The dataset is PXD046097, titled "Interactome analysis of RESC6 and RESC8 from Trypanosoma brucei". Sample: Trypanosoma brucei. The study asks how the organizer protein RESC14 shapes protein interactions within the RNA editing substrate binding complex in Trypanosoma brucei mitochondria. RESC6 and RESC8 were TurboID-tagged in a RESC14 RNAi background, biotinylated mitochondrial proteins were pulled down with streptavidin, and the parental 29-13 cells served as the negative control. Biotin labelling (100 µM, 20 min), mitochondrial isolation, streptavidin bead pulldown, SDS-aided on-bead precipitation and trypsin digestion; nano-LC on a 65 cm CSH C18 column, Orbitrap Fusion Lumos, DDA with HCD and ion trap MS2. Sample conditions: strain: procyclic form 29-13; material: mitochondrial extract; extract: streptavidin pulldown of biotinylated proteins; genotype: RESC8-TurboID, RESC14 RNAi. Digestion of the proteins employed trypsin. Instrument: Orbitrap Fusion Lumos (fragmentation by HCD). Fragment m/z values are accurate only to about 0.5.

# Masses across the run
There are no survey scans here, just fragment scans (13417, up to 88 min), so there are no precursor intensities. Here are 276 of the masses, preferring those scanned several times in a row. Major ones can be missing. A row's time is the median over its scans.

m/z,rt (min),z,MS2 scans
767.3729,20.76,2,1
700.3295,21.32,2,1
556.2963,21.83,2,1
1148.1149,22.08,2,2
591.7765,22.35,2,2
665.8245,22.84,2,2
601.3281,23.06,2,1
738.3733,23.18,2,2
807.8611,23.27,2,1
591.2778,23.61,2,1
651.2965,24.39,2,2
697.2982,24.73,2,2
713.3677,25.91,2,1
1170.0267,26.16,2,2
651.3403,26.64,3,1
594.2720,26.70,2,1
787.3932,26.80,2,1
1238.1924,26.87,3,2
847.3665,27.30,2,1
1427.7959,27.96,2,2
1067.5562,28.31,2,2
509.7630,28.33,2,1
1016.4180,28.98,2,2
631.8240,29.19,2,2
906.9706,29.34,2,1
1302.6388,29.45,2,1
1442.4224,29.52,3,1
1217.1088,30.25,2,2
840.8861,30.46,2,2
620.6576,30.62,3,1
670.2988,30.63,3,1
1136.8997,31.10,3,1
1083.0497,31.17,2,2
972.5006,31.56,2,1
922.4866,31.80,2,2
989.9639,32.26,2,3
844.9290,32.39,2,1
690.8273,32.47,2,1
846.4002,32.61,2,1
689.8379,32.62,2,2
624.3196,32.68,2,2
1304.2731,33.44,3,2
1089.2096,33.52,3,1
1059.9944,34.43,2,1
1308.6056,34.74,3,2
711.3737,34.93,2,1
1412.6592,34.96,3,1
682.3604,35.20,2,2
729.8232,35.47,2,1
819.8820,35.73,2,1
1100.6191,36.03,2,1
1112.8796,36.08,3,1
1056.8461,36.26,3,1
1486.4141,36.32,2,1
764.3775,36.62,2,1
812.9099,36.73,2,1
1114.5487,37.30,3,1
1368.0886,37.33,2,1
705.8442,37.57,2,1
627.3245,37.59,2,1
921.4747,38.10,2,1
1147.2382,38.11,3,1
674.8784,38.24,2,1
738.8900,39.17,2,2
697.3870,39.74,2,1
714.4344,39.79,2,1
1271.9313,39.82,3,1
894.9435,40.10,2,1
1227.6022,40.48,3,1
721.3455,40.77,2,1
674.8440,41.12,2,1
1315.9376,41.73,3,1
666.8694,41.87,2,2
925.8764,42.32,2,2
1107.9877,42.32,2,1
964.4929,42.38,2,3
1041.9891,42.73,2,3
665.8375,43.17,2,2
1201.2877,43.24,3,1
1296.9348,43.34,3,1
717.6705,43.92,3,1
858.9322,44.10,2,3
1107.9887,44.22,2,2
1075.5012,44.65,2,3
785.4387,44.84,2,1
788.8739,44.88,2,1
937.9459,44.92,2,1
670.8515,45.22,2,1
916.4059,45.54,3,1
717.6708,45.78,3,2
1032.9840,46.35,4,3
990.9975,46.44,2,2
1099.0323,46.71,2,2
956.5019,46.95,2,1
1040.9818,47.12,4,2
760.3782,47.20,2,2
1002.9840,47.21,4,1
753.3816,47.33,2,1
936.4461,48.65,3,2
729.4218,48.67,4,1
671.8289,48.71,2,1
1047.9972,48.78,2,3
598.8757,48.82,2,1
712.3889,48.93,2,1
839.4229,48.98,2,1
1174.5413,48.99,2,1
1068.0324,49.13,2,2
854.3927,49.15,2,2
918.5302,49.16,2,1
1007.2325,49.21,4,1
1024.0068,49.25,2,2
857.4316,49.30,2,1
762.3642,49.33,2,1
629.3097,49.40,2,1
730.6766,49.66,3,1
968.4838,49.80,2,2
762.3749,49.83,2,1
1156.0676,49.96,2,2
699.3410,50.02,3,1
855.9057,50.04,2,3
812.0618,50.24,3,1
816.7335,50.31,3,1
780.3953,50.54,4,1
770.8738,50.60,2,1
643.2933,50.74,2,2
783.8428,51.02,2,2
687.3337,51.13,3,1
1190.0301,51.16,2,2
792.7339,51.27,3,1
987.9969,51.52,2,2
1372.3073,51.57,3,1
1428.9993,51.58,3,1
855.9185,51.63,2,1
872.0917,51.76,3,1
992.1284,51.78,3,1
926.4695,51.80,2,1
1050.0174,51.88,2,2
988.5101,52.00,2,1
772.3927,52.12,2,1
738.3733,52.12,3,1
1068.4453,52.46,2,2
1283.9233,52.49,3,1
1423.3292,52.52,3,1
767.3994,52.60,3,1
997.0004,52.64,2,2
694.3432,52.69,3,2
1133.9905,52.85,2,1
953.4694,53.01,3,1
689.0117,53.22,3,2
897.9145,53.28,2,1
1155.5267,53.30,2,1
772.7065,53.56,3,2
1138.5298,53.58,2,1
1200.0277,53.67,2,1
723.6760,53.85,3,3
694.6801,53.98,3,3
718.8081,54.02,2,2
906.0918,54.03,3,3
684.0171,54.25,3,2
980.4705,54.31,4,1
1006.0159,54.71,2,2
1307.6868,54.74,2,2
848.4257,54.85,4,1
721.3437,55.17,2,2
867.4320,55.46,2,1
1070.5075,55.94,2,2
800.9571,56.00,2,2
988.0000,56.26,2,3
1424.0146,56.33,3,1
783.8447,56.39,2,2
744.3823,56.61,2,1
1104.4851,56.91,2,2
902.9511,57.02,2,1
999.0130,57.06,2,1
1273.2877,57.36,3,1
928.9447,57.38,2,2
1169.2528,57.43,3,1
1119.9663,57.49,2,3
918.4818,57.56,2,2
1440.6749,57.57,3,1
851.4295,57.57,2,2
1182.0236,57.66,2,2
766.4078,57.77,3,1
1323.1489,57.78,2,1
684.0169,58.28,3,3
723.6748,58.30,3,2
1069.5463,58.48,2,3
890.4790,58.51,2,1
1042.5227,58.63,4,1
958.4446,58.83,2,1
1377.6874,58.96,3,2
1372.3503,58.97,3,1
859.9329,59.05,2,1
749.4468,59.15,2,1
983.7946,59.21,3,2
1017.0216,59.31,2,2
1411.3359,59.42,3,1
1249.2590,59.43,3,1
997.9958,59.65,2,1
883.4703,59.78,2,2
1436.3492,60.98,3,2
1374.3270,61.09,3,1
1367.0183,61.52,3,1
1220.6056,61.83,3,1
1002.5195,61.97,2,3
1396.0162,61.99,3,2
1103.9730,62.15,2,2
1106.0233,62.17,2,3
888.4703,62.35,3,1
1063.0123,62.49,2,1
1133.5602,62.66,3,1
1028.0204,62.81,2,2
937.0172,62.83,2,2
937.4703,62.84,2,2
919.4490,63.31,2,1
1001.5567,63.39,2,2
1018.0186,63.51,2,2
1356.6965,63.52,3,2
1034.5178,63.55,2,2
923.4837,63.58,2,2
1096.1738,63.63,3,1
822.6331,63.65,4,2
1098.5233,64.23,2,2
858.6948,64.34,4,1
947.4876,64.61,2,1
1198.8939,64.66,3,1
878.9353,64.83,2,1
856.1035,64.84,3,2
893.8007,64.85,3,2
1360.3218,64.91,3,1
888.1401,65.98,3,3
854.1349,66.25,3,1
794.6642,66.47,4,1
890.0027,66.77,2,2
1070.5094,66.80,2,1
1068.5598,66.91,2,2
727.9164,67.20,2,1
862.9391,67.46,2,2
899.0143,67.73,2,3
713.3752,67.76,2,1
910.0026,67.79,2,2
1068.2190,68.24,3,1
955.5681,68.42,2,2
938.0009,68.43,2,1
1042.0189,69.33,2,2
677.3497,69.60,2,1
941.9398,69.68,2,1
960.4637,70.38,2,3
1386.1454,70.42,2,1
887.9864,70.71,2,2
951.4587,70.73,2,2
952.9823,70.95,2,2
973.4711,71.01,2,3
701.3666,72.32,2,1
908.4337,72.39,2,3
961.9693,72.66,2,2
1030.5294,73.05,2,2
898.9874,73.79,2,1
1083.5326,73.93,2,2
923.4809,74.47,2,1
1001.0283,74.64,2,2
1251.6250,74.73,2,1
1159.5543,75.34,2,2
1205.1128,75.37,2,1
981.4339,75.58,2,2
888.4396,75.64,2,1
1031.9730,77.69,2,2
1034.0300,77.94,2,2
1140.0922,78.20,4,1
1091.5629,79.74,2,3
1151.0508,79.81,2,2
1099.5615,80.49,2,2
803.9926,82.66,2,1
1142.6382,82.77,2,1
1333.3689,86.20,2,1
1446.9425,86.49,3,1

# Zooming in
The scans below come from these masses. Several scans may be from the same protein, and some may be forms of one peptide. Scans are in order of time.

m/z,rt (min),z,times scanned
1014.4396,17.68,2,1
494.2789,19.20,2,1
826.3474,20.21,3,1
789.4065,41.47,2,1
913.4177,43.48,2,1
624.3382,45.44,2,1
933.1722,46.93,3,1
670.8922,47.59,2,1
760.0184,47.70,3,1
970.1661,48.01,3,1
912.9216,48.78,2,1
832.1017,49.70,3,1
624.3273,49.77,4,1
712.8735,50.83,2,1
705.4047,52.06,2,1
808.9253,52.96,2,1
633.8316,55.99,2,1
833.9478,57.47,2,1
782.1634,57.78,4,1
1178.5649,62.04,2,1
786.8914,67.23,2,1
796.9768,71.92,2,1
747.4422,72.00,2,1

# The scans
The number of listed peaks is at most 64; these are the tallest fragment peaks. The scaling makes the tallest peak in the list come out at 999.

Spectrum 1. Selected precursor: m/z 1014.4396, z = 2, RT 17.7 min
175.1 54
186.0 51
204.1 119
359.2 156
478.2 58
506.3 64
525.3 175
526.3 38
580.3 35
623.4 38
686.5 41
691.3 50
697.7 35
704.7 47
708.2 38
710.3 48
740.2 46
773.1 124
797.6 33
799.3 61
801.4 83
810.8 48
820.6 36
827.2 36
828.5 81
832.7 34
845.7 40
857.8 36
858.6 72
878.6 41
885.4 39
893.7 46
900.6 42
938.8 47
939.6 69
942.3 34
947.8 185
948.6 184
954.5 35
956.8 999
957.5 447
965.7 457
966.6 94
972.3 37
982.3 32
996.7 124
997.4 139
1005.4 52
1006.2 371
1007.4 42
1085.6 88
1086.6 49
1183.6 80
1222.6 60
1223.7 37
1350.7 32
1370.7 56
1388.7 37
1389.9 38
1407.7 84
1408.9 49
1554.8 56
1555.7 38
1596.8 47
Assigned peaks:
| m/z | ion |
|---|---|
| 175.1 | y1 +R |
| 359.2 | y3 +PS |
| 623.4 | y5 +PS[Phospho] |
| 710.3 | y6 +S |
| 982.3 | y9 +SGQ |
| 1183.6 | y12 +GSG |
| 580.3 | b6 |
| 708.2 | b7 +Q |
| 525.3 | y5-H3PO4 |
| 740.2 | y7-H3PO4 |
| 797.6 | y8-H3PO4 |
| 1085.6 | y12-H3PO4 |
| 1222.6 | y13-H3PO4 |
| 1350.7 | y14-H3PO4 |
| 1407.7 | y15-H3PO4 |
| 773.1 | y16-H3PO4^2+ |
| 801.4 | y17-H3PO4^2+ |
| 506.3 | b5-NH3 |
| 691.3 | b7-NH3 |
| 828.5 | b8-NH3 |
| 885.4 | b9-NH3 |
| 972.3 | b10-NH3 |
| 1388.7 | b15-NH3 |
| 965.7 | prec-H3PO4^2+ |
| 1006.2 | prec-NH3^2+ |
| 1086.6 | y12-H3PO4 isotope |
| 1223.7 | y13-H3PO4 isotope |
| 1408.9 | y15-H3PO4 isotope |
Best candidate: QSLGHGQHGSGSGQSPS[Phospho]PSR, probability 95%
From: Hornerin (HRNR, Q86YZ3, Homo sapiens), a common contaminant

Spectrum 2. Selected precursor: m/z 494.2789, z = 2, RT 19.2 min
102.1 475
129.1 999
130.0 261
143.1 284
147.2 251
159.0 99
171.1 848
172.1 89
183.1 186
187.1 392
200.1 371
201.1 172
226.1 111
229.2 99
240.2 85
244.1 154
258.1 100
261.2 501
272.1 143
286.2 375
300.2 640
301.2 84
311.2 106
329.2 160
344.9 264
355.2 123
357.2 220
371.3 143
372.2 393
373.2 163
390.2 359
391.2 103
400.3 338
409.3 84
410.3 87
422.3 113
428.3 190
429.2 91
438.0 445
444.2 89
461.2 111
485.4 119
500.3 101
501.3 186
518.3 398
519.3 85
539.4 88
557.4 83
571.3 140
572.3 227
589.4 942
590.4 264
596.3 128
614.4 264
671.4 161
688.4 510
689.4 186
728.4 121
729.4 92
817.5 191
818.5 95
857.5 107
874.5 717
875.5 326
Assigned peaks:
| m/z | ion |
|---|---|
| 147.2 | y1 +K |
| 261.2 | y2 +N |
| 390.2 | y3 +E |
| 518.3 | y4 +K |
| 589.4 | y5 +A |
| 688.4 | y6 +V |
| 344.9 | y6^2+ |
| 817.5 | y7 +E |
| 409.3 | y7^2+ |
| 874.5 | y8 +G |
| 438.0 | y8^2+ |
| 171.1 | b2 +LG |
| 300.2 | b3 +E |
| 129.1 | y1-H2O |
| 500.3 | y4-H2O |
| 501.3 | y4-NH3 |
| 571.3 | y5-H2O |
| 572.3 | y5-NH3 |
| 671.4 | y6-NH3 |
| 857.5 | y8-NH3 |
| 143.1 | a2 |
| 272.1 | a3 |
| 485.4 | prec-H2O^2+ |
| 391.2 | y3 isotope |
| 519.3 | y4 isotope |
| 590.4 | y5 isotope |
| 689.4 | y6 isotope |
| 818.5 | y7 isotope |
| 875.5 | y8 isotope |
Best candidate: LGEVAKENK, probability 99%
From: Cytochrome c oxidase subunit V, putative (Tb09.160.1820, Q38FK9)

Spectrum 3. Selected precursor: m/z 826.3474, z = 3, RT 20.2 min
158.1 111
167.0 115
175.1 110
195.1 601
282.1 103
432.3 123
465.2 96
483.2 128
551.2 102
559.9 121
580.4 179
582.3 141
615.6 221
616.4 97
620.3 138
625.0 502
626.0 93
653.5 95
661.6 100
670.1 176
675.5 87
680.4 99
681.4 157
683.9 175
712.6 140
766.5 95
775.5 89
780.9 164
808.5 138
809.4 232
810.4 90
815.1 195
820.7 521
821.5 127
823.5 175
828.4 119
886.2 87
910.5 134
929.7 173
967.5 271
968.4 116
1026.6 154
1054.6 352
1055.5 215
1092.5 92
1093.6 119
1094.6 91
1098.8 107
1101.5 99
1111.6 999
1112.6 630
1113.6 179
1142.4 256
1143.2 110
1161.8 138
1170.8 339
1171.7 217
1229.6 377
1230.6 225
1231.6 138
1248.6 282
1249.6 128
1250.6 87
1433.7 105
Assigned peaks:
| m/z | ion |
|---|---|
| 175.1 | y1 +R |
| 580.4 | y6 |
| 766.5 | y7 +W |
| 823.5 | y8 +G |
| 910.5 | y9 +S |
| 967.5 | y10 +G |
| 1054.6 | y11 +S |
| 1111.6 | y12 +G |
| 1248.6 | y13 +H |
| 625.0 | y13^2+ |
| 1433.7 | y15 +GQ |
| 886.2 | y18^2+ +SSY |
| 929.7 | y19^2+ +S |
| 1026.6 | y21^2+ +GH |
| 1098.8 | y23^2+ +GS |
| 1142.4 | y24^2+ +S |
| 1170.8 | y25^2+ +G |
| 780.9 | y25^3+ |
| 195.1 | b2 +HG |
| 282.1 | b3 +S |
| 483.2 | b6 +GSG |
| 620.3 | b7 +H |
| 1101.5 | b12 |
| 551.2 | b12^2+ |
| 1229.6 | b13 +Q |
| 615.6 | b13^2+ |
| 683.9 | b14^2+ +H |
| 712.6 | b15^2+ +G |
| 1093.6 | y12-H2O |
| 465.2 | b6-H2O |
| 775.5 | b17-H2O^2+ |
| 820.7 | prec-H2O^3+ |
| 968.4 | y10 isotope |
| 1055.5 | y11 isotope |
| 1112.6 | y12 isotope |
| 1230.6 | b13 isotope |
| 1249.6 | y13 isotope |
Best candidate: HGSGSGHSSSYGQHGSGSGWSSSSGR, probability 99%
From: Hornerin (HRNR, Q86YZ3, Homo sapiens), a common contaminant

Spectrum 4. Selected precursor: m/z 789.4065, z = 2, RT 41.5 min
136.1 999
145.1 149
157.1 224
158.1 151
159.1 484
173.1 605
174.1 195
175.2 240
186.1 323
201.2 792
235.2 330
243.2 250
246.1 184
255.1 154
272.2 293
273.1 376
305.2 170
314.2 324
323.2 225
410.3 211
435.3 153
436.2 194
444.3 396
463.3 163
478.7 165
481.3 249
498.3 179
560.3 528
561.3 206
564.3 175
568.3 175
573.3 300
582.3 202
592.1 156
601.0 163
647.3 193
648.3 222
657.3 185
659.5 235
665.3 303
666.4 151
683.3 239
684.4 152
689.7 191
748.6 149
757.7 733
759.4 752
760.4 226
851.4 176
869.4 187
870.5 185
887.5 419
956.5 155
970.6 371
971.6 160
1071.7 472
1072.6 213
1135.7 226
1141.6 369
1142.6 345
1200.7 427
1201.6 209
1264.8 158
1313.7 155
Assigned peaks:
| m/z | ion |
|---|---|
| 175.2 | y1 +R |
| 272.2 | y2 +P |
| 444.3 | y4 +AT |
| 573.3 | y5 +E |
| 759.4 | y6 +W |
| 887.5 | y7 +K |
| 1135.7 | y9 +TM[Oxidation] |
| 689.7 | y11^2+ +LE |
| 201.2 | b2 +SL |
| 314.2 | b3 +L |
| 410.3 | b7^2+ |
| 157.1 | y1-H2O |
| 255.1 | y2-NH3 |
| 869.4 | y7-H2O |
| 173.1 | a2 |
| 568.3 | y9^2+ or b9^2+ |
| 159.1 | immonium W |
| 760.4 | y6 isotope |
Best candidate: SLLETM[Oxidation]KWEATPR, probability 99%
From: Cytochrome c oxidase subunit V, putative (Tb09.160.1820, Q38FK9)

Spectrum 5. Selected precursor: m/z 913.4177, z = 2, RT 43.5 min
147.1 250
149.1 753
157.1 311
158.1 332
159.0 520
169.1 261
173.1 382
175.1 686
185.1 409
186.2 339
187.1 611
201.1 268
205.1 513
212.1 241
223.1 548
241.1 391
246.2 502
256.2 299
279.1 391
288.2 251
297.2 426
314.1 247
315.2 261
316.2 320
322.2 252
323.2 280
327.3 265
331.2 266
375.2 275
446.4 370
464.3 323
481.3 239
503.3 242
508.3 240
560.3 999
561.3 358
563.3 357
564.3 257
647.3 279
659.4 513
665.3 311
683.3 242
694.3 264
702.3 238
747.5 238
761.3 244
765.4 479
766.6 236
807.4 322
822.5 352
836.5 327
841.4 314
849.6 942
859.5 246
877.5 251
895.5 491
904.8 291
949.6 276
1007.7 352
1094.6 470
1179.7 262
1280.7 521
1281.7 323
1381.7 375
Assigned peaks:
| m/z | ion |
|---|---|
| 147.1 | y1 +K |
| 464.3 | y4 +DTT |
| 563.3 | y5 +V |
| 765.4 | y7 +SD |
| 836.5 | y8 +A |
| 949.6 | y9 +L |
| 1179.7 | y11 +TE |
| 1280.7 | y12 +T |
| 1381.7 | y13 +T |
| 187.1 | b2 +DA |
| 316.2 | b3 +E |
| 647.3 | b6 +ETT |
| 331.2 | y3-H2O |
| 169.1 | b2-H2O |
| 159.0 | a2 |
| 288.2 | a3 |
| 904.8 | prec-H2O^2+ |
| 1281.7 | y12 isotope |
Best candidate: DAEETTTELASDVDTTK, probability 99%
From: RNA uridylyltransferase (Tb07.5F10.800, Q57UM5)

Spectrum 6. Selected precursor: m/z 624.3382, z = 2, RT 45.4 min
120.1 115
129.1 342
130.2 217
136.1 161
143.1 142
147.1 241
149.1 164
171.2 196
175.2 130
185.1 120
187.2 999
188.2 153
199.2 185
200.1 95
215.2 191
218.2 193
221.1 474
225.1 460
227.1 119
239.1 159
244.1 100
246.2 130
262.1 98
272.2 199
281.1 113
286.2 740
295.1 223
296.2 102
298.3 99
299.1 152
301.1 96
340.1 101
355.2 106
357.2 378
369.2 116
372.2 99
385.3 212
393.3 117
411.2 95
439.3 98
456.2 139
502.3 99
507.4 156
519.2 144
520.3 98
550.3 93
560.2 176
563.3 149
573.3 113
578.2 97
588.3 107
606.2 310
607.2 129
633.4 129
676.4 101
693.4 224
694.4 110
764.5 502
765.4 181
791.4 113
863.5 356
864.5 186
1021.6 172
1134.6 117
Assigned peaks:
| m/z | ion |
|---|---|
| 147.1 | y1 +K |
| 246.2 | y2 +V |
| 393.3 | y3 +F |
| 507.4 | y4 +N |
| 693.4 | y6 +GE |
| 764.5 | y7 +A |
| 863.5 | y8 +V |
| 1134.6 | y11 +GDV |
| 171.2 | b2 +LG |
| 286.2 | b3 +D |
| 385.3 | b4 +V |
| 129.1 | y1-H2O |
| 676.4 | y6-NH3 |
| 143.1 | a2 |
| 357.2 | a4 |
| 456.2 | a5 |
| 120.1 | immonium F |
| 694.4 | y6 isotope |
| 765.4 | y7 isotope |
| 864.5 | y8 isotope |
Best candidate: LGDVVAGENFVK, probability 99%
From: Uncharacterized protein (Tb03.27C5.280, Q57ZM3)

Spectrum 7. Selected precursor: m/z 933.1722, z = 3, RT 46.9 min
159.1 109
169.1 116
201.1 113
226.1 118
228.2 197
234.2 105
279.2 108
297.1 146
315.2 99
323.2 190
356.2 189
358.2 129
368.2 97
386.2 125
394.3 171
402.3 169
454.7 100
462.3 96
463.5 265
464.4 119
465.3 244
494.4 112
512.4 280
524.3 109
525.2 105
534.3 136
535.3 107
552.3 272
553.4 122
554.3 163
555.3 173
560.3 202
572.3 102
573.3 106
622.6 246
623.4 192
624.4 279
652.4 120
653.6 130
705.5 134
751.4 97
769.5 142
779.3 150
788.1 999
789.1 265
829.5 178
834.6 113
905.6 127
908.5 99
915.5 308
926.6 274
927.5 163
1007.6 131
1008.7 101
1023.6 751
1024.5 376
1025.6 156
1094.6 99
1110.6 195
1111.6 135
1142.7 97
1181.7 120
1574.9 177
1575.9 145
Assigned peaks:
| m/z | ion |
|---|---|
| 234.2 | y2 +SK |
| 402.3 | y4 +PA |
| 323.2 | y6^2+ +EN |
| 829.5 | y8 +PS |
| 1023.6 | y10 +PP |
| 512.4 | y10^2+ |
| 1110.6 | y11 +S |
| 1181.7 | y12 +A |
| 1574.9 | y16 |
| 788.1 | y16^2+ |
| 228.2 | b2 +VQ |
| 356.2 | b3 +Q |
| 524.3 | b5 +PA |
| 1007.6 | b10-H2O |
| 908.5 | b9-H2O or y9-H2O |
| 926.6 | b9 or y9 |
| 1008.7 | b10-H2O isotope |
| 1024.5 | y10 isotope |
| 1111.6 | y11 isotope |
| 1575.9 | y16 isotope |
Best candidate: VQQPAVTTTVVVPPQAASPPPSENPASK, probability 99%
From: Uncharacterized protein (Tb07.27E10.570, Q57ZG1)

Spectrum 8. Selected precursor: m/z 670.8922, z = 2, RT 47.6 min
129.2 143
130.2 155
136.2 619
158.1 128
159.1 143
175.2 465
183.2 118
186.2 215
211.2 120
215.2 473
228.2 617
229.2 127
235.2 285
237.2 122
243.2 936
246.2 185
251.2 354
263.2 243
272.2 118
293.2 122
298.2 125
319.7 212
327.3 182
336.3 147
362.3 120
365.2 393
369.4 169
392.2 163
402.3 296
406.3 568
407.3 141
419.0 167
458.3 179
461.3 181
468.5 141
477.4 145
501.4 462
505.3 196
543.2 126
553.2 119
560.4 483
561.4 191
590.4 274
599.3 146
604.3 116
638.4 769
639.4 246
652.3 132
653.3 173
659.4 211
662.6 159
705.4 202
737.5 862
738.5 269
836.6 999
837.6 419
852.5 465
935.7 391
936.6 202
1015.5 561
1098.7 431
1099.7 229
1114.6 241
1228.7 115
Assigned peaks:
| m/z | ion |
|---|---|
| 175.2 | y1 +R |
| 402.3 | y4 +GGI |
| 501.4 | y5 +V |
| 638.4 | y6 +H |
| 319.7 | y6^2+ |
| 737.5 | y7 +V |
| 369.4 | y7^2+ |
| 836.6 | y8 +V |
| 419.0 | y8^2+ |
| 935.7 | y9 +V |
| 468.5 | y9^2+ |
| 1098.7 | y10 +Y |
| 243.2 | b2 +LE |
| 406.3 | b3 +Y |
| 505.3 | b4 +V |
| 604.3 | b5 +V |
| 327.3 | y3-H2O |
| 215.2 | a2 |
| 477.4 | a4 |
| 136.2 | immonium Y |
| 407.3 | b3 isotope |
| 639.4 | y6 isotope |
| 738.5 | y7 isotope |
| 837.6 | y8 isotope |
| 936.6 | y9 isotope |
| 1099.7 | y10 isotope |
Best candidate: LEYVVVHVGGIR, probability 99%
From: Uncharacterized protein (Tb07.27E10.570, Q57ZG1)

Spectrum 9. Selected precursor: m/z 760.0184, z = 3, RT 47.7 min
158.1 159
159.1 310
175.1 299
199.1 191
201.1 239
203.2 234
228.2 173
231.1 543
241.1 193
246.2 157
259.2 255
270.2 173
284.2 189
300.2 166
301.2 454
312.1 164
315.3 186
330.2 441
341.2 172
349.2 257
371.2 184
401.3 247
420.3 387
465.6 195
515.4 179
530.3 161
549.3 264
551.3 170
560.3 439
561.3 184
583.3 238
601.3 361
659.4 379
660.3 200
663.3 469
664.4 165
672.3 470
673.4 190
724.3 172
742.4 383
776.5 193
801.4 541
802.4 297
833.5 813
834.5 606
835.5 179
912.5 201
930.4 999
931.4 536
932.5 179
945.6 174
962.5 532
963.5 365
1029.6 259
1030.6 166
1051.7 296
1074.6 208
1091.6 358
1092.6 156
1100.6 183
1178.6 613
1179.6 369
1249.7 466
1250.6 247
Assigned peaks:
| m/z | ion |
|---|---|
| 175.1 | y1 +R |
| 349.2 | y3 +SS |
| 420.3 | y4 +A |
| 549.3 | y5 +E |
| 663.3 | y6 +N |
| 776.5 | y7 +L |
| 833.5 | y8 +G |
| 962.5 | y9 +E |
| 1091.6 | y10 +E |
| 1178.6 | y11 +S |
| 1249.7 | y12 +A |
| 530.3 | b5 |
| 601.3 | b6 +A |
| 301.2 | b6^2+ |
| 672.3 | b7 +A |
| 801.4 | b8 +E |
| 401.3 | b8^2+ |
| 930.4 | b9 +E |
| 1029.6 | b10 +V |
| 515.4 | b10^2+ |
| 1100.6 | b11 +A |
| 158.1 | y1-NH3 |
| 945.6 | y9-NH3 |
| 1074.6 | y10-NH3 |
| 583.3 | b6-H2O |
| 912.5 | b9-H2O |
| 664.4 | y6 isotope |
| 673.4 | b7 isotope |
| 802.4 | b8 isotope |
| 931.4 | b9 isotope |
| 963.5 | y9 isotope |
| 1030.6 | b10 isotope |
| 1092.6 | y10 isotope |
| 1179.6 | y11 isotope |
| 1250.6 | y12 isotope |
Best candidate: HSAFSAAEEVASEEGLNEASSR, probability 99%
From: Uncharacterized protein (Tb09.211.1940, Q38DW0)

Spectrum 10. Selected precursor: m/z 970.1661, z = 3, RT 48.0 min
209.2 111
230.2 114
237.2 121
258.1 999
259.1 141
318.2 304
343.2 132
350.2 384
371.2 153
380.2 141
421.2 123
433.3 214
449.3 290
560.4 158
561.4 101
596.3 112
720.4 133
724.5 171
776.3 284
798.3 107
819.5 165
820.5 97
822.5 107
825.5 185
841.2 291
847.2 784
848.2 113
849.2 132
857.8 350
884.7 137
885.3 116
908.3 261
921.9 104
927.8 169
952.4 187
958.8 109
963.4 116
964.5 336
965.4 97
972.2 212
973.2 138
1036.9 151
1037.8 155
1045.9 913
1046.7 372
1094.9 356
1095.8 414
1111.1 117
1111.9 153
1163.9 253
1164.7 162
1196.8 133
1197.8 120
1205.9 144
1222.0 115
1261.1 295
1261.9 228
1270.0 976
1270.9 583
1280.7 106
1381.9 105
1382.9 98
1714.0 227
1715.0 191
Assigned peaks:
| m/z | ion |
|---|---|
| 318.2 | y3 +GNK |
| 433.3 | y4 +D |
| 972.2 | y17^2+ |
| 1045.9 | y18^2+ +F |
| 1094.9 | y19^2+ +V |
| 1163.9 | y20^2+ +H |
| 776.3 | y20^3+ |
| 1270.0 | y22^2+ +PD |
| 847.2 | y22^3+ |
| 884.7 | y23^3+ +I |
| 927.8 | y24^3+ +E |
| 258.1 | b3 +GAE |
| 371.2 | b4 +I |
| 720.4 | b7 +PDH |
| 819.5 | b8 +V |
| 230.2 | a3 |
| 343.2 | a4 |
| 1381.9 | b25^2+ or y24-H2O^2+ |
| 964.5 | prec-H2O^3+ |
| 820.5 | b8 isotope |
Best candidate: GAEIPDHVFQ[Deamidated]TPAVIERPEIFKDGNK, probability 30%; or something unlisted, probability 70%
From: Cytochrome c oxidase subunit V, putative (Tb09.160.1820, Q38FK9), if the peptide is right

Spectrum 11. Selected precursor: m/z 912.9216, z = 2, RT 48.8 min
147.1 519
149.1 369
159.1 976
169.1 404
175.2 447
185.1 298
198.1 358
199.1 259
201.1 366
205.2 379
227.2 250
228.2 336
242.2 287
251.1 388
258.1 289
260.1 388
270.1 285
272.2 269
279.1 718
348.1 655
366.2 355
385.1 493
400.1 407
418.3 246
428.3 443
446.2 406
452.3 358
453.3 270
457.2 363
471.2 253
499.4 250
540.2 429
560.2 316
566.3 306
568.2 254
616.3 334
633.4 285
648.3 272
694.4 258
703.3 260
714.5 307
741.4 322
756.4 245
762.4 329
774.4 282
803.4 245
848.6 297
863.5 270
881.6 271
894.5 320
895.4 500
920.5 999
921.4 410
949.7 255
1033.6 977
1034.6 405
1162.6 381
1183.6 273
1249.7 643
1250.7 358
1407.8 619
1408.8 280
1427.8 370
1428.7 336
Assigned peaks:
| m/z | ion |
|---|---|
| 147.1 | y1 +K |
| 260.1 | y2 +L |
| 446.2 | y3 +W |
| 648.3 | y5 +SD |
| 762.4 | y6 +N |
| 863.5 | y7 +T |
| 920.5 | y8 +G |
| 1033.6 | y9 +L |
| 1162.6 | y10 +E |
| 1249.7 | y11 +S |
| 1407.8 | y13 +GT |
| 418.3 | b5 |
| 242.2 | y2-H2O |
| 428.3 | y3-H2O |
| 198.1 | b3-H2O |
| 400.1 | b5-H2O |
| 457.2 | b6-H2O |
| 774.4 | b9-H2O |
| 921.4 | y8 isotope |
| 1034.6 | y9 isotope |
| 1250.7 | y11 isotope |
| 1408.8 | y13 isotope |
Best candidate: GTGSDGTSELGTNSDWLK, probability 99%
From: Uncharacterized protein (Tb07.27E10.570, Q57ZG1)

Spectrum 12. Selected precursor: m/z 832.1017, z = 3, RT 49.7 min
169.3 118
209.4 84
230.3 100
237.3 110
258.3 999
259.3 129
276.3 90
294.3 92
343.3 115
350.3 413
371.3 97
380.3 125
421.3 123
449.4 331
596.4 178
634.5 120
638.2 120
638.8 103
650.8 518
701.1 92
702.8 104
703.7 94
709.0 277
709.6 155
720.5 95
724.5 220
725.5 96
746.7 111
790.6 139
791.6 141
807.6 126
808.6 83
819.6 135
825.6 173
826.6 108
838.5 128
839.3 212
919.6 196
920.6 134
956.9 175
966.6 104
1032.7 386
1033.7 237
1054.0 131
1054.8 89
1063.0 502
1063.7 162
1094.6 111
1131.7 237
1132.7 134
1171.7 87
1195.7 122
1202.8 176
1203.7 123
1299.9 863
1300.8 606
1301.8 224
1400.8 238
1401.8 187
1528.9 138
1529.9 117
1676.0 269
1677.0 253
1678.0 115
Assigned peaks: no assignments
Best candidate: unassigned

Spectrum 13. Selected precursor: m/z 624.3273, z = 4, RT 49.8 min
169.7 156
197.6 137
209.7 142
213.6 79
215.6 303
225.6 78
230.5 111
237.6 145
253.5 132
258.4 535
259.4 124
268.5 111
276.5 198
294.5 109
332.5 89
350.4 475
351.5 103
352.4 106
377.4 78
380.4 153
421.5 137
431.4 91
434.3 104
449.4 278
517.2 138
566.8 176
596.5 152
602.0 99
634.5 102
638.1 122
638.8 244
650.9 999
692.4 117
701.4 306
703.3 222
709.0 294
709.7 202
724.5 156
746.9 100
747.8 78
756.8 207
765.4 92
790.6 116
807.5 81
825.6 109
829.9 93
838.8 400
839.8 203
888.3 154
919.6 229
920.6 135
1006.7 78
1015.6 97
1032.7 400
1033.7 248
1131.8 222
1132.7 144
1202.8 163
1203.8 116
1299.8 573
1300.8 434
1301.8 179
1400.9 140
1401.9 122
Assigned peaks: no assignments
Best candidate: unidentified

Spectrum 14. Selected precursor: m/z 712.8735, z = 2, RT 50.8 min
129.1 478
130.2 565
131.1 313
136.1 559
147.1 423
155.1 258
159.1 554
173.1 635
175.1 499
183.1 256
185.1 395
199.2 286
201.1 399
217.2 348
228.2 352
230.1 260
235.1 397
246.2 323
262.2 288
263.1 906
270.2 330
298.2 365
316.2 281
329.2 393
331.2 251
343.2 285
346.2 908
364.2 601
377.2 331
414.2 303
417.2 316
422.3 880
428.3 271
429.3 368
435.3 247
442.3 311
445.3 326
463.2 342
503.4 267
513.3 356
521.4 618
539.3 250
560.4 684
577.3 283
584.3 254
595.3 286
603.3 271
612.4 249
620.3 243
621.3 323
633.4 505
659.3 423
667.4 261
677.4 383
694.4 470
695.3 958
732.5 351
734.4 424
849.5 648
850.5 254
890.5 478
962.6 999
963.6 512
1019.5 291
Assigned peaks:
| m/z | ion |
|---|---|
| 147.1 | y1 +K |
| 422.3 | y4 +STS |
| 521.4 | y5 +V |
| 620.3 | y6 +V |
| 734.4 | y7 +N |
| 849.5 | y8 +D |
| 962.6 | y9 +L |
| 263.1 | b2 +FD |
| 364.2 | b3 +T |
| 463.2 | b4 +V |
| 129.1 | y1-H2O |
| 503.4 | y5-H2O |
| 346.2 | b3-H2O |
| 445.3 | b4-H2O |
| 235.1 | a2 |
| 435.3 | a4 |
| 850.5 | y8 isotope |
| 963.6 | y9 isotope |
Best candidate: FDTVLDNVVSTSK, probability 99%
From: Delta-6 fatty acid desaturase, putative (Tb10.6k15.3610, Q38AQ3)

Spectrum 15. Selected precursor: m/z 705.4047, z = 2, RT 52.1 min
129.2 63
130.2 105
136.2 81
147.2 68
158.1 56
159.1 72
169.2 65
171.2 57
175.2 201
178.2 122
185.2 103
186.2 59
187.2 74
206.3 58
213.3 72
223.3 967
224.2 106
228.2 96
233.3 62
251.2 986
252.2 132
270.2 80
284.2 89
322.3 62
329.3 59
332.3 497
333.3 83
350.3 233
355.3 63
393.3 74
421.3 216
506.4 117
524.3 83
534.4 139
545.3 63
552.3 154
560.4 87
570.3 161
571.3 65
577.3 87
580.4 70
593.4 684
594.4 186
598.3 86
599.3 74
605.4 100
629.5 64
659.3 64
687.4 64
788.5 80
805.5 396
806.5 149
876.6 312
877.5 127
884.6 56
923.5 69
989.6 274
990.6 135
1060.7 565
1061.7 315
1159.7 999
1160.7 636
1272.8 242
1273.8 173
Assigned peaks:
| m/z | ion |
|---|---|
| 175.2 | y1 +R |
| 593.4 | y5 |
| 805.5 | y7 +PD |
| 876.6 | y8 +A |
| 989.6 | y9 +L |
| 1060.7 | y10 +A |
| 1159.7 | y11 +V |
| 580.4 | y11^2+ |
| 1272.8 | y12 +L |
| 251.2 | b2 +HL |
| 350.3 | b3 +V |
| 421.3 | b4 +A |
| 534.4 | b5 +L |
| 605.4 | b6 +A |
| 158.1 | y1-NH3 |
| 788.5 | y7-NH3 |
| 233.3 | b2-H2O |
| 332.3 | b3-H2O |
| 223.3 | a2 |
| 322.3 | a3 |
| 393.3 | a4 |
| 506.4 | a5 |
| 594.4 | y5 isotope |
| 806.5 | y7 isotope |
| 877.5 | y8 isotope |
| 990.6 | y9 isotope |
| 1061.7 | y10 isotope |
| 1160.7 | y11 isotope |
| 1273.8 | y12 isotope |
Best candidate: HLVALAPDGIFTR, probability 99%
From: I/6 autoantigen (Q26768)

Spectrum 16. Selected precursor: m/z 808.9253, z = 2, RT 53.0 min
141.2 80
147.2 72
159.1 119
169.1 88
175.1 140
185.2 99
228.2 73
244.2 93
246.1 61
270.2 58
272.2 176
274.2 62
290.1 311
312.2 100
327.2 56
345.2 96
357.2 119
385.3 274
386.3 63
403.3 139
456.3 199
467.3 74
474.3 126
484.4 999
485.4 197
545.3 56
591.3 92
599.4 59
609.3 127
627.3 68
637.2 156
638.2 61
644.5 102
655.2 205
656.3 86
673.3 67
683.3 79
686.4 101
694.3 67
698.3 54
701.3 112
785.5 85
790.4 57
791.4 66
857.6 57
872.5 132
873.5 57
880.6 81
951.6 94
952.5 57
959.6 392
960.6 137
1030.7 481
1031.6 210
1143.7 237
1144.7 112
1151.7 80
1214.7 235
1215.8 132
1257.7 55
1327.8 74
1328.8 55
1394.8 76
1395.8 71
Assigned peaks:
| m/z | ion |
|---|---|
| 175.1 | y1 +R |
| 274.2 | y2 +V |
| 484.4 | y4 +PL |
| 599.4 | y5 +D |
| 686.4 | y6 +S |
| 785.5 | y7 +V |
| 872.5 | y8 +S |
| 959.6 | y9 +S |
| 1030.7 | y10 +A |
| 1143.7 | y11 +L |
| 1214.7 | y12 +A |
| 1327.8 | y13 +I |
| 290.1 | b2 +EC[Carbamidomethyl] |
| 403.3 | b3 +I |
| 474.3 | b4 +A |
| 467.3 | y4-NH3 |
| 272.2 | b2-H2O |
| 385.3 | b3-H2O |
| 456.3 | b4-H2O |
| 386.3 | b3-H2O isotope |
| 485.4 | y4 isotope |
| 873.5 | y8 isotope |
| 960.6 | y9 isotope |
| 1031.6 | y10 isotope |
| 1144.7 | y11 isotope |
| 1215.8 | y12 isotope |
| 1328.8 | y13 isotope |
Best candidate: EC[Carbamidomethyl]IALASSVSDPLVR, probability 99%
From: Uncharacterized protein (Tb04.5D20.670, Q57US3)

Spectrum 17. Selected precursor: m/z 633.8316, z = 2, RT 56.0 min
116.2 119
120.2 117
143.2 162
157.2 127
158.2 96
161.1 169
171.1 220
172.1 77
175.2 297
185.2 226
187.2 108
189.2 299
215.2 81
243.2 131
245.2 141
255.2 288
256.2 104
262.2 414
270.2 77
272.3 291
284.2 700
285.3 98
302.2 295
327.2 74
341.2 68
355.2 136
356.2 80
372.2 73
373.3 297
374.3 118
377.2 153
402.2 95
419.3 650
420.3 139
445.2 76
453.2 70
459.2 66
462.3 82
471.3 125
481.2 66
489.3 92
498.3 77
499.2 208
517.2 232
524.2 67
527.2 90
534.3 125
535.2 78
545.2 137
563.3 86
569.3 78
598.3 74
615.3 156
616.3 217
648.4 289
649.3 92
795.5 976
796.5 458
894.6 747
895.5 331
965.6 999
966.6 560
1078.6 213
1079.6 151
Assigned peaks:
| m/z | ion |
|---|---|
| 175.2 | y1 +R |
| 272.3 | y2 +P |
| 419.3 | y3 +F |
| 534.3 | y4 +D |
| 648.4 | y5 +N |
| 795.5 | y6 +F |
| 894.6 | y7 +V |
| 965.6 | y8 +A |
| 1078.6 | y9 +I |
| 189.2 | b2 +ST |
| 302.2 | b3 +I |
| 373.3 | b4 +A |
| 157.2 | y1-H2O |
| 255.2 | y2-NH3 |
| 171.1 | b2-H2O |
| 284.2 | b3-H2O |
| 355.2 | b4-H2O |
| 161.1 | a2 |
| 120.2 | immonium F |
| 420.3 | y3 isotope |
| 649.3 | y5 isotope |
| 796.5 | y6 isotope |
| 895.5 | y7 isotope |
| 966.6 | y8 isotope |
| 1079.6 | y9 isotope |
Best candidate: STIAVFNDFPR, probability 99%
From: Uncharacterized protein (Tb06.4M18.830, Q584R8)

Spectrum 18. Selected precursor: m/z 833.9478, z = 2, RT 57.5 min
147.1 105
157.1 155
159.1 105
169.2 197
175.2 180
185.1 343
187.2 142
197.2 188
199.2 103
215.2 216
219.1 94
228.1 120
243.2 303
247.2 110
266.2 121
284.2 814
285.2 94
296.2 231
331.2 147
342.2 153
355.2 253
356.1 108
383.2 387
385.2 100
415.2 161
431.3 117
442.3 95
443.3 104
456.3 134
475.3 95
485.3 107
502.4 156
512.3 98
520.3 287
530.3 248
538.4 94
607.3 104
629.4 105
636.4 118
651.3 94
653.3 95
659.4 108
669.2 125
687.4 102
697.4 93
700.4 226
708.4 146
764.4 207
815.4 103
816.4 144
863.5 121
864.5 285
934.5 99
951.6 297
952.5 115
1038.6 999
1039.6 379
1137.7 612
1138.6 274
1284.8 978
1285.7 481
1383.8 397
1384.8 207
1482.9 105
Assigned peaks:
| m/z | ion |
|---|---|
| 175.2 | y1 +R |
| 520.3 | y4 +TML |
| 607.3 | y5 +S |
| 708.4 | y6 +T |
| 864.5 | y8 +GV |
| 951.6 | y9 +S |
| 1038.6 | y10 +S |
| 1137.7 | y11 +V |
| 1284.8 | y12 +F |
| 1383.8 | y13 +V |
| 1482.9 | y14 +V |
| 185.1 | b2 +SP |
| 284.2 | b3 +V |
| 383.2 | b4 +V |
| 530.3 | b5 +F |
| 629.4 | b6 +V |
| 934.5 | y9-NH3 |
| 266.2 | b3-H2O |
| 512.3 | b5-H2O |
| 355.2 | a4 |
| 157.1 | a2 or y1-H2O |
| 502.4 | a5 or y4-H2O |
| 952.5 | y9 isotope |
| 1039.6 | y10 isotope |
| 1138.6 | y11 isotope |
| 1285.7 | y12 isotope |
| 1384.8 | y13 isotope |
Best candidate: SPVVFVSSGVTSTMLR, probability 99%
From: Uncharacterized protein (Tb07.27E10.570, Q57ZG1)

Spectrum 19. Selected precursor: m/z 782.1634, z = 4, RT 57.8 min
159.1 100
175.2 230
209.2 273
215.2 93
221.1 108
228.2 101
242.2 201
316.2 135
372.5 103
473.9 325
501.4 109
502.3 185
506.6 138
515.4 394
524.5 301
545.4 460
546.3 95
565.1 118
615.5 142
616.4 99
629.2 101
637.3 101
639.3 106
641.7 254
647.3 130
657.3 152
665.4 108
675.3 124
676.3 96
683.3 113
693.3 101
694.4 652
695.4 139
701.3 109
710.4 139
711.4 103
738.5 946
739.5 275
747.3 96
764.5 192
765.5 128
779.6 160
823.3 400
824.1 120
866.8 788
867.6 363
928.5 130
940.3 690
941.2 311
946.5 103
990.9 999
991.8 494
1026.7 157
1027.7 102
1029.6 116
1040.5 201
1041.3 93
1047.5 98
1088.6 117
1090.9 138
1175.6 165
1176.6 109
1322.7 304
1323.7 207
Assigned peaks:
| m/z | ion |
|---|---|
| 175.2 | y1 +R |
| 1026.7 | y9 |
| 641.7 | y11^2+ +VR |
| 779.6 | y13^2+ +FE |
| 823.3 | y14^2+ +S |
| 866.8 | y15^2+ +S |
| 940.3 | y16^2+ +F |
| 990.9 | y17^2+ +T |
| 1040.5 | y18^2+ +V |
| 1090.9 | y19^2+ +T |
| 209.2 | b2 +AH |
| 502.3 | b5 +GVH |
| 946.5 | b9 |
| 473.9 | b9^2+ |
| 1047.5 | b10 +T |
| 524.5 | b10^2+ |
| 928.5 | b9-H2O |
| 1027.7 | y9 isotope |
Best candidate: AHGVHQNSDTVTFSSFEVRPLSIVQITR, probability 99%
From: Uncharacterized protein (Tb07.27E10.570, Q57ZG1)

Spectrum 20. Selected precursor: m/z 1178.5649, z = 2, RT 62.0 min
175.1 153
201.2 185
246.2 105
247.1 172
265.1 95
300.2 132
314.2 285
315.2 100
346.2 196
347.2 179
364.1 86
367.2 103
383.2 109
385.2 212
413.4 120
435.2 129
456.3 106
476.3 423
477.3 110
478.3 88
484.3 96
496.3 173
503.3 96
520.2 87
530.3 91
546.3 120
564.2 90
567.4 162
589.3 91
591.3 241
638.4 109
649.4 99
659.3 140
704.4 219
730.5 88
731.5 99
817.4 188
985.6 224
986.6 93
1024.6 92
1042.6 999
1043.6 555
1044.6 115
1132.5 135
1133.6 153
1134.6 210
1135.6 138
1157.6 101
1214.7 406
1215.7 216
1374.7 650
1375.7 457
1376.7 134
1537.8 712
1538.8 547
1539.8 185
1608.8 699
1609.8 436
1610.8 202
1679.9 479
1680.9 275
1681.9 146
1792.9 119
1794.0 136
Assigned peaks:
| m/z | ion |
|---|---|
| 175.1 | y1 +R |
| 246.2 | y2 +A |
| 476.3 | y4 +ET |
| 591.3 | y5 +D |
| 704.4 | y6 +L |
| 817.4 | y7 +L |
| 985.6 | y9 +PA |
| 1042.6 | y10 +G |
| 1157.6 | y11 +D |
| 1214.7 | y12 +G |
| 1374.7 | y13 +C[Carbamidomethyl] |
| 1537.8 | y14 +Y |
| 1608.8 | y15 +A |
| 1679.9 | y16 +A |
| 1792.9 | y17 +L |
| 265.1 | b2 +YT |
| 364.1 | b3 +V |
| 435.2 | b4 +A |
| 564.2 | b5 +E |
| 1539.8 | b15 |
| 1024.6 | y10-H2O |
| 247.1 | b2-H2O |
| 346.2 | b3-H2O |
| 546.3 | b5-H2O |
| 730.5 | b7-H2O |
| 649.4 | a6 |
| 477.3 | y4 isotope |
| 986.6 | y9 isotope |
| 1043.6 | y10 isotope |
| 1215.7 | y12 isotope |
| 1375.7 | y13 isotope |
| 1538.8 | y14 isotope |
| 1609.8 | y15 isotope |
| 1680.9 | y16 isotope |
| 1794.0 | y17 isotope |
Best candidate: YTVAELAAYC[Carbamidomethyl]GDGPALLDETAR, probability 99%
From: Uncharacterized protein (Tb10.6k15.0480, Q389Z3)

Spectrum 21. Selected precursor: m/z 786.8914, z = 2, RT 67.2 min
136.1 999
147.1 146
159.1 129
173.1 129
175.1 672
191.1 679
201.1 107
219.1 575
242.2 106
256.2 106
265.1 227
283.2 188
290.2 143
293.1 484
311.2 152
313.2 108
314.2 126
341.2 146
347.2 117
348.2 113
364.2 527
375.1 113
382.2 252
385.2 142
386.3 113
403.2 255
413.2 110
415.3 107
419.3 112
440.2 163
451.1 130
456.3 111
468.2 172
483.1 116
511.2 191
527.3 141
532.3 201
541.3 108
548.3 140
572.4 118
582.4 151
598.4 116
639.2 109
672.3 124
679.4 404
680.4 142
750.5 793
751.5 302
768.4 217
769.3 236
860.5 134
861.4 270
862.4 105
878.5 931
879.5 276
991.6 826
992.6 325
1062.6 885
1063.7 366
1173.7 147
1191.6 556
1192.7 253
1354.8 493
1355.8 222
Assigned peaks:
| m/z | ion |
|---|---|
| 175.1 | y1 +R |
| 290.2 | y2 +D |
| 403.2 | y3 +L |
| 532.3 | y4 +E |
| 679.4 | y5 +F |
| 750.5 | y6 +A |
| 878.5 | y7 +Q |
| 991.6 | y8 +L |
| 1062.6 | y9 +A |
| 1191.6 | y10 +E |
| 1354.8 | y11 +Y |
| 219.1 | b2 +AF |
| 382.2 | b3 +Y |
| 511.2 | b4 +E |
| 582.4 | b5 +A |
| 385.2 | y3-H2O |
| 861.4 | y7-NH3 |
| 201.1 | b2-H2O |
| 364.2 | b3-H2O |
| 191.1 | a2 |
| 136.1 | immonium Y |
| 680.4 | y5 isotope |
| 751.5 | y6 isotope |
| 862.4 | y7-NH3 isotope |
| 879.5 | y7 isotope |
| 992.6 | y8 isotope |
| 1063.7 | y9 isotope |
| 1192.7 | y10 isotope |
| 1355.8 | y11 isotope |
Best candidate: AFYEALQAFELDR, probability 99%
From: Uncharacterized protein (Tb07.29K4.330, Q57VT7)

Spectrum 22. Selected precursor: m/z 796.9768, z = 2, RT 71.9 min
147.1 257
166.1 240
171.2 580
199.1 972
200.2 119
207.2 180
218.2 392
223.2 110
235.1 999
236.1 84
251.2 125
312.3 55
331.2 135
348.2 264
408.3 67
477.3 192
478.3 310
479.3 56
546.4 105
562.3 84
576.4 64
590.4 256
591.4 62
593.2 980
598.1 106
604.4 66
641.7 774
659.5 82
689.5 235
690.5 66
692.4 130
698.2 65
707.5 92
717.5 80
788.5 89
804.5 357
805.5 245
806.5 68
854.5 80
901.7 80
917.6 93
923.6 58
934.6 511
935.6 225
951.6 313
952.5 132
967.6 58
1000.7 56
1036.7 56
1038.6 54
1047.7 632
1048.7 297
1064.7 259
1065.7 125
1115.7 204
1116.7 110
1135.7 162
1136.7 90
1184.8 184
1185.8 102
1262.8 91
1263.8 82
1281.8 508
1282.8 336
Assigned peaks:
| m/z | ion |
|---|---|
| 147.1 | y1 +K |
| 218.2 | y2 +A |
| 331.2 | y3 +L |
| 478.3 | y4 +F |
| 692.4 | y6 +VD |
| 805.5 | y7 +L |
| 934.6 | y8 +E |
| 1047.7 | y9 +I |
| 1184.8 | y10 +H |
| 593.2 | y10^2+ |
| 1281.8 | y11 +P |
| 641.7 | y11^2+ |
| 698.2 | y12^2+ +I |
| 199.1 | b2 +VV |
| 312.3 | b3 +I |
| 546.4 | b5 +PH |
| 659.5 | b6 +I |
| 901.7 | b8 +EL |
| 1000.7 | b9 +V |
| 1115.7 | b10 +D |
| 1262.8 | b11 +F |
| 576.4 | y5-NH3 |
| 917.6 | y8-NH3 |
| 171.2 | a2 |
| 479.3 | y4 isotope |
| 806.5 | y7 isotope |
| 935.6 | y8 isotope |
| 1048.7 | y9 isotope |
| 1116.7 | b10 isotope |
| 1185.8 | y10 isotope |
| 1282.8 | y11 isotope |
Best candidate: VVIPHIELVDFLAK, probability 99%
From: Cytochrome c oxidase subunit V, putative (Tb09.160.1820, Q38FK9)

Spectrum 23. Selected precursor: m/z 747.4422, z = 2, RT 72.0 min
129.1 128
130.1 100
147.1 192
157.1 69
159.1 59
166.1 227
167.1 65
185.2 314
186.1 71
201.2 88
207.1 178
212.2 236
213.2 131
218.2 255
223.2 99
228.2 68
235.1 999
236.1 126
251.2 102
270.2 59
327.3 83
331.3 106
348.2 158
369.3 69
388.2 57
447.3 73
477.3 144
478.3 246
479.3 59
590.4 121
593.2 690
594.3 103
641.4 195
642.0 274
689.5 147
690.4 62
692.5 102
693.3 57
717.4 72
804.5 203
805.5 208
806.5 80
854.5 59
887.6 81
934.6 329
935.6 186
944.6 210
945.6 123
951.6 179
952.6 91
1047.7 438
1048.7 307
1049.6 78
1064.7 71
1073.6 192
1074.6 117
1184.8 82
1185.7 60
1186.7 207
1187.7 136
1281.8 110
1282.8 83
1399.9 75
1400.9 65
Against scan 22, this peptide measures about 99.07 Da lighter. Shared peaks include scan 22's y4, y6, y7, y8, y9, y10, y11 and y11^2+. Shifted by that mass: that scan's b3 to 213.2 (b2 here), b5 to 447.3 (b4 here).
Assigned peaks:
| m/z | ion |
|---|---|
| 147.1 | y1 +K |
| 218.2 | y2 +A |
| 331.3 | y3 +L |
| 478.3 | y4 +F |
| 692.5 | y6 +VD |
| 805.5 | y7 +L |
| 934.6 | y8 +E |
| 1047.7 | y9 +I |
| 1184.8 | y10 +H |
| 1281.8 | y11 +P |
| 641.4 | y11^2+ |
| 213.2 | b2 +VI |
| 447.3 | b4 +PH |
| 689.5 | b6 +IE |
| 129.1 | y1-H2O |
| 201.2 | y2-NH3 |
| 185.2 | a2 |
| 593.2 | y10^2+ or y5 |
| 479.3 | y4 isotope |
| 690.4 | b6 isotope |
| 693.3 | y6 isotope |
| 806.5 | y7 isotope |
| 935.6 | y8 isotope |
| 1048.7 | y9 isotope |
| 1185.7 | y10 isotope |
| 1282.8 | y11 isotope |
Best candidate: VIPHIELVDFLAK, probability 99%
From: Cytochrome c oxidase subunit V, putative (Tb09.160.1820, Q38FK9)

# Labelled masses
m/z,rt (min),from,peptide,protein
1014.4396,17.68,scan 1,QSLGHGQHGSGSGQSPS[Phospho]PSR,"HRNR of Homo sapiens, a contaminant"
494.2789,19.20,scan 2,LGEVAKENK,"Cytochrome c oxidase subunit V, putative (Q38FK9)"
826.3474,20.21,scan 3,HGSGSGHSSSYGQHGSGSGWSSSSGR,"HRNR of Homo sapiens, a contaminant"
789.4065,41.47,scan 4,SLLETM[Oxidation]KWEATPR,"Cytochrome c oxidase subunit V, putative (Q38FK9)"
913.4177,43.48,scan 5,DAEETTTELASDVDTTK,Tb07.5F10.800
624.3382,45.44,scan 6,LGDVVAGENFVK,Tb03.27C5.280
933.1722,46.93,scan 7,VQQPAVTTTVVVPPQAASPPPSENPASK,Tb07.27E10.570
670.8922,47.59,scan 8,LEYVVVHVGGIR,Tb07.27E10.570
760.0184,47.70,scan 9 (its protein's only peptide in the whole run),HSAFSAAEEVASEEGLNEASSR,Uncharacterized protein (Q38DW0) (rests on one peptide)
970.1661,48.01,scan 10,GAEIPDHVFQ[Deamidated]TPAVIERPEIFKDGNK (only a guess),"Cytochrome c oxidase subunit V, putative (Q38FK9), if the peptide is right"
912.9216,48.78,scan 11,GTGSDGTSELGTNSDWLK,Tb07.27E10.570
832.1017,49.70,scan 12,unknown,-
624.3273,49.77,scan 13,unknown,-
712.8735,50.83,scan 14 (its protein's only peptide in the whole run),FDTVLDNVVSTSK,"Delta-6 fatty acid desaturase, putative (Q38AQ3) (rests on one peptide)"
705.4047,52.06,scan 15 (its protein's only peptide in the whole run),HLVALAPDGIFTR,I/6 autoantigen (Q26768) (rests on one peptide)
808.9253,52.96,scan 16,EC[Carbamidomethyl]IALASSVSDPLVR,Tb04.5D20.670
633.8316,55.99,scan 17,STIAVFNDFPR,Tb06.4M18.830
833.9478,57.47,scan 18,SPVVFVSSGVTSTMLR,Tb07.27E10.570
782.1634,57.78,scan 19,AHGVHQNSDTVTFSSFEVRPLSIVQITR,Tb07.27E10.570
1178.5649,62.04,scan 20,YTVAELAAYC[Carbamidomethyl]GDGPALLDETAR,Uncharacterized protein (Q389Z3)
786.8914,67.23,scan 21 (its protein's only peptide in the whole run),AFYEALQAFELDR,Tb07.29K4.330 (rests on one peptide)
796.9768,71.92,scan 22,VVIPHIELVDFLAK,"Cytochrome c oxidase subunit V, putative (Q38FK9)"
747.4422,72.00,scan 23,VIPHIELVDFLAK,"Cytochrome c oxidase subunit V, putative (Q38FK9)"

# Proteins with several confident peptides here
- Scans 1 and 3: 2 peptides of Hornerin (HRNR, Q86YZ3, Homo sapiens), a common contaminant. These scans cover residues 992-1011 and 1365-1390 of its 2850 residues.
- Scans 2, 4, 22 and 23: 4 peptides of Cytochrome c oxidase subunit V, putative (Tb09.160.1820, Q38FK9). These scans cover residues 64-72 and 130-156 of its 196 residues. Scan 10 may belong here too.
- Scans 7, 8, 11, 18 and 19: 5 peptides of Uncharacterized protein (Tb07.27E10.570, Q57ZG1). These scans cover residues 297-324, 427-444, 1371-1386, 1470-1481 and 1928-1955 of its 2068 residues.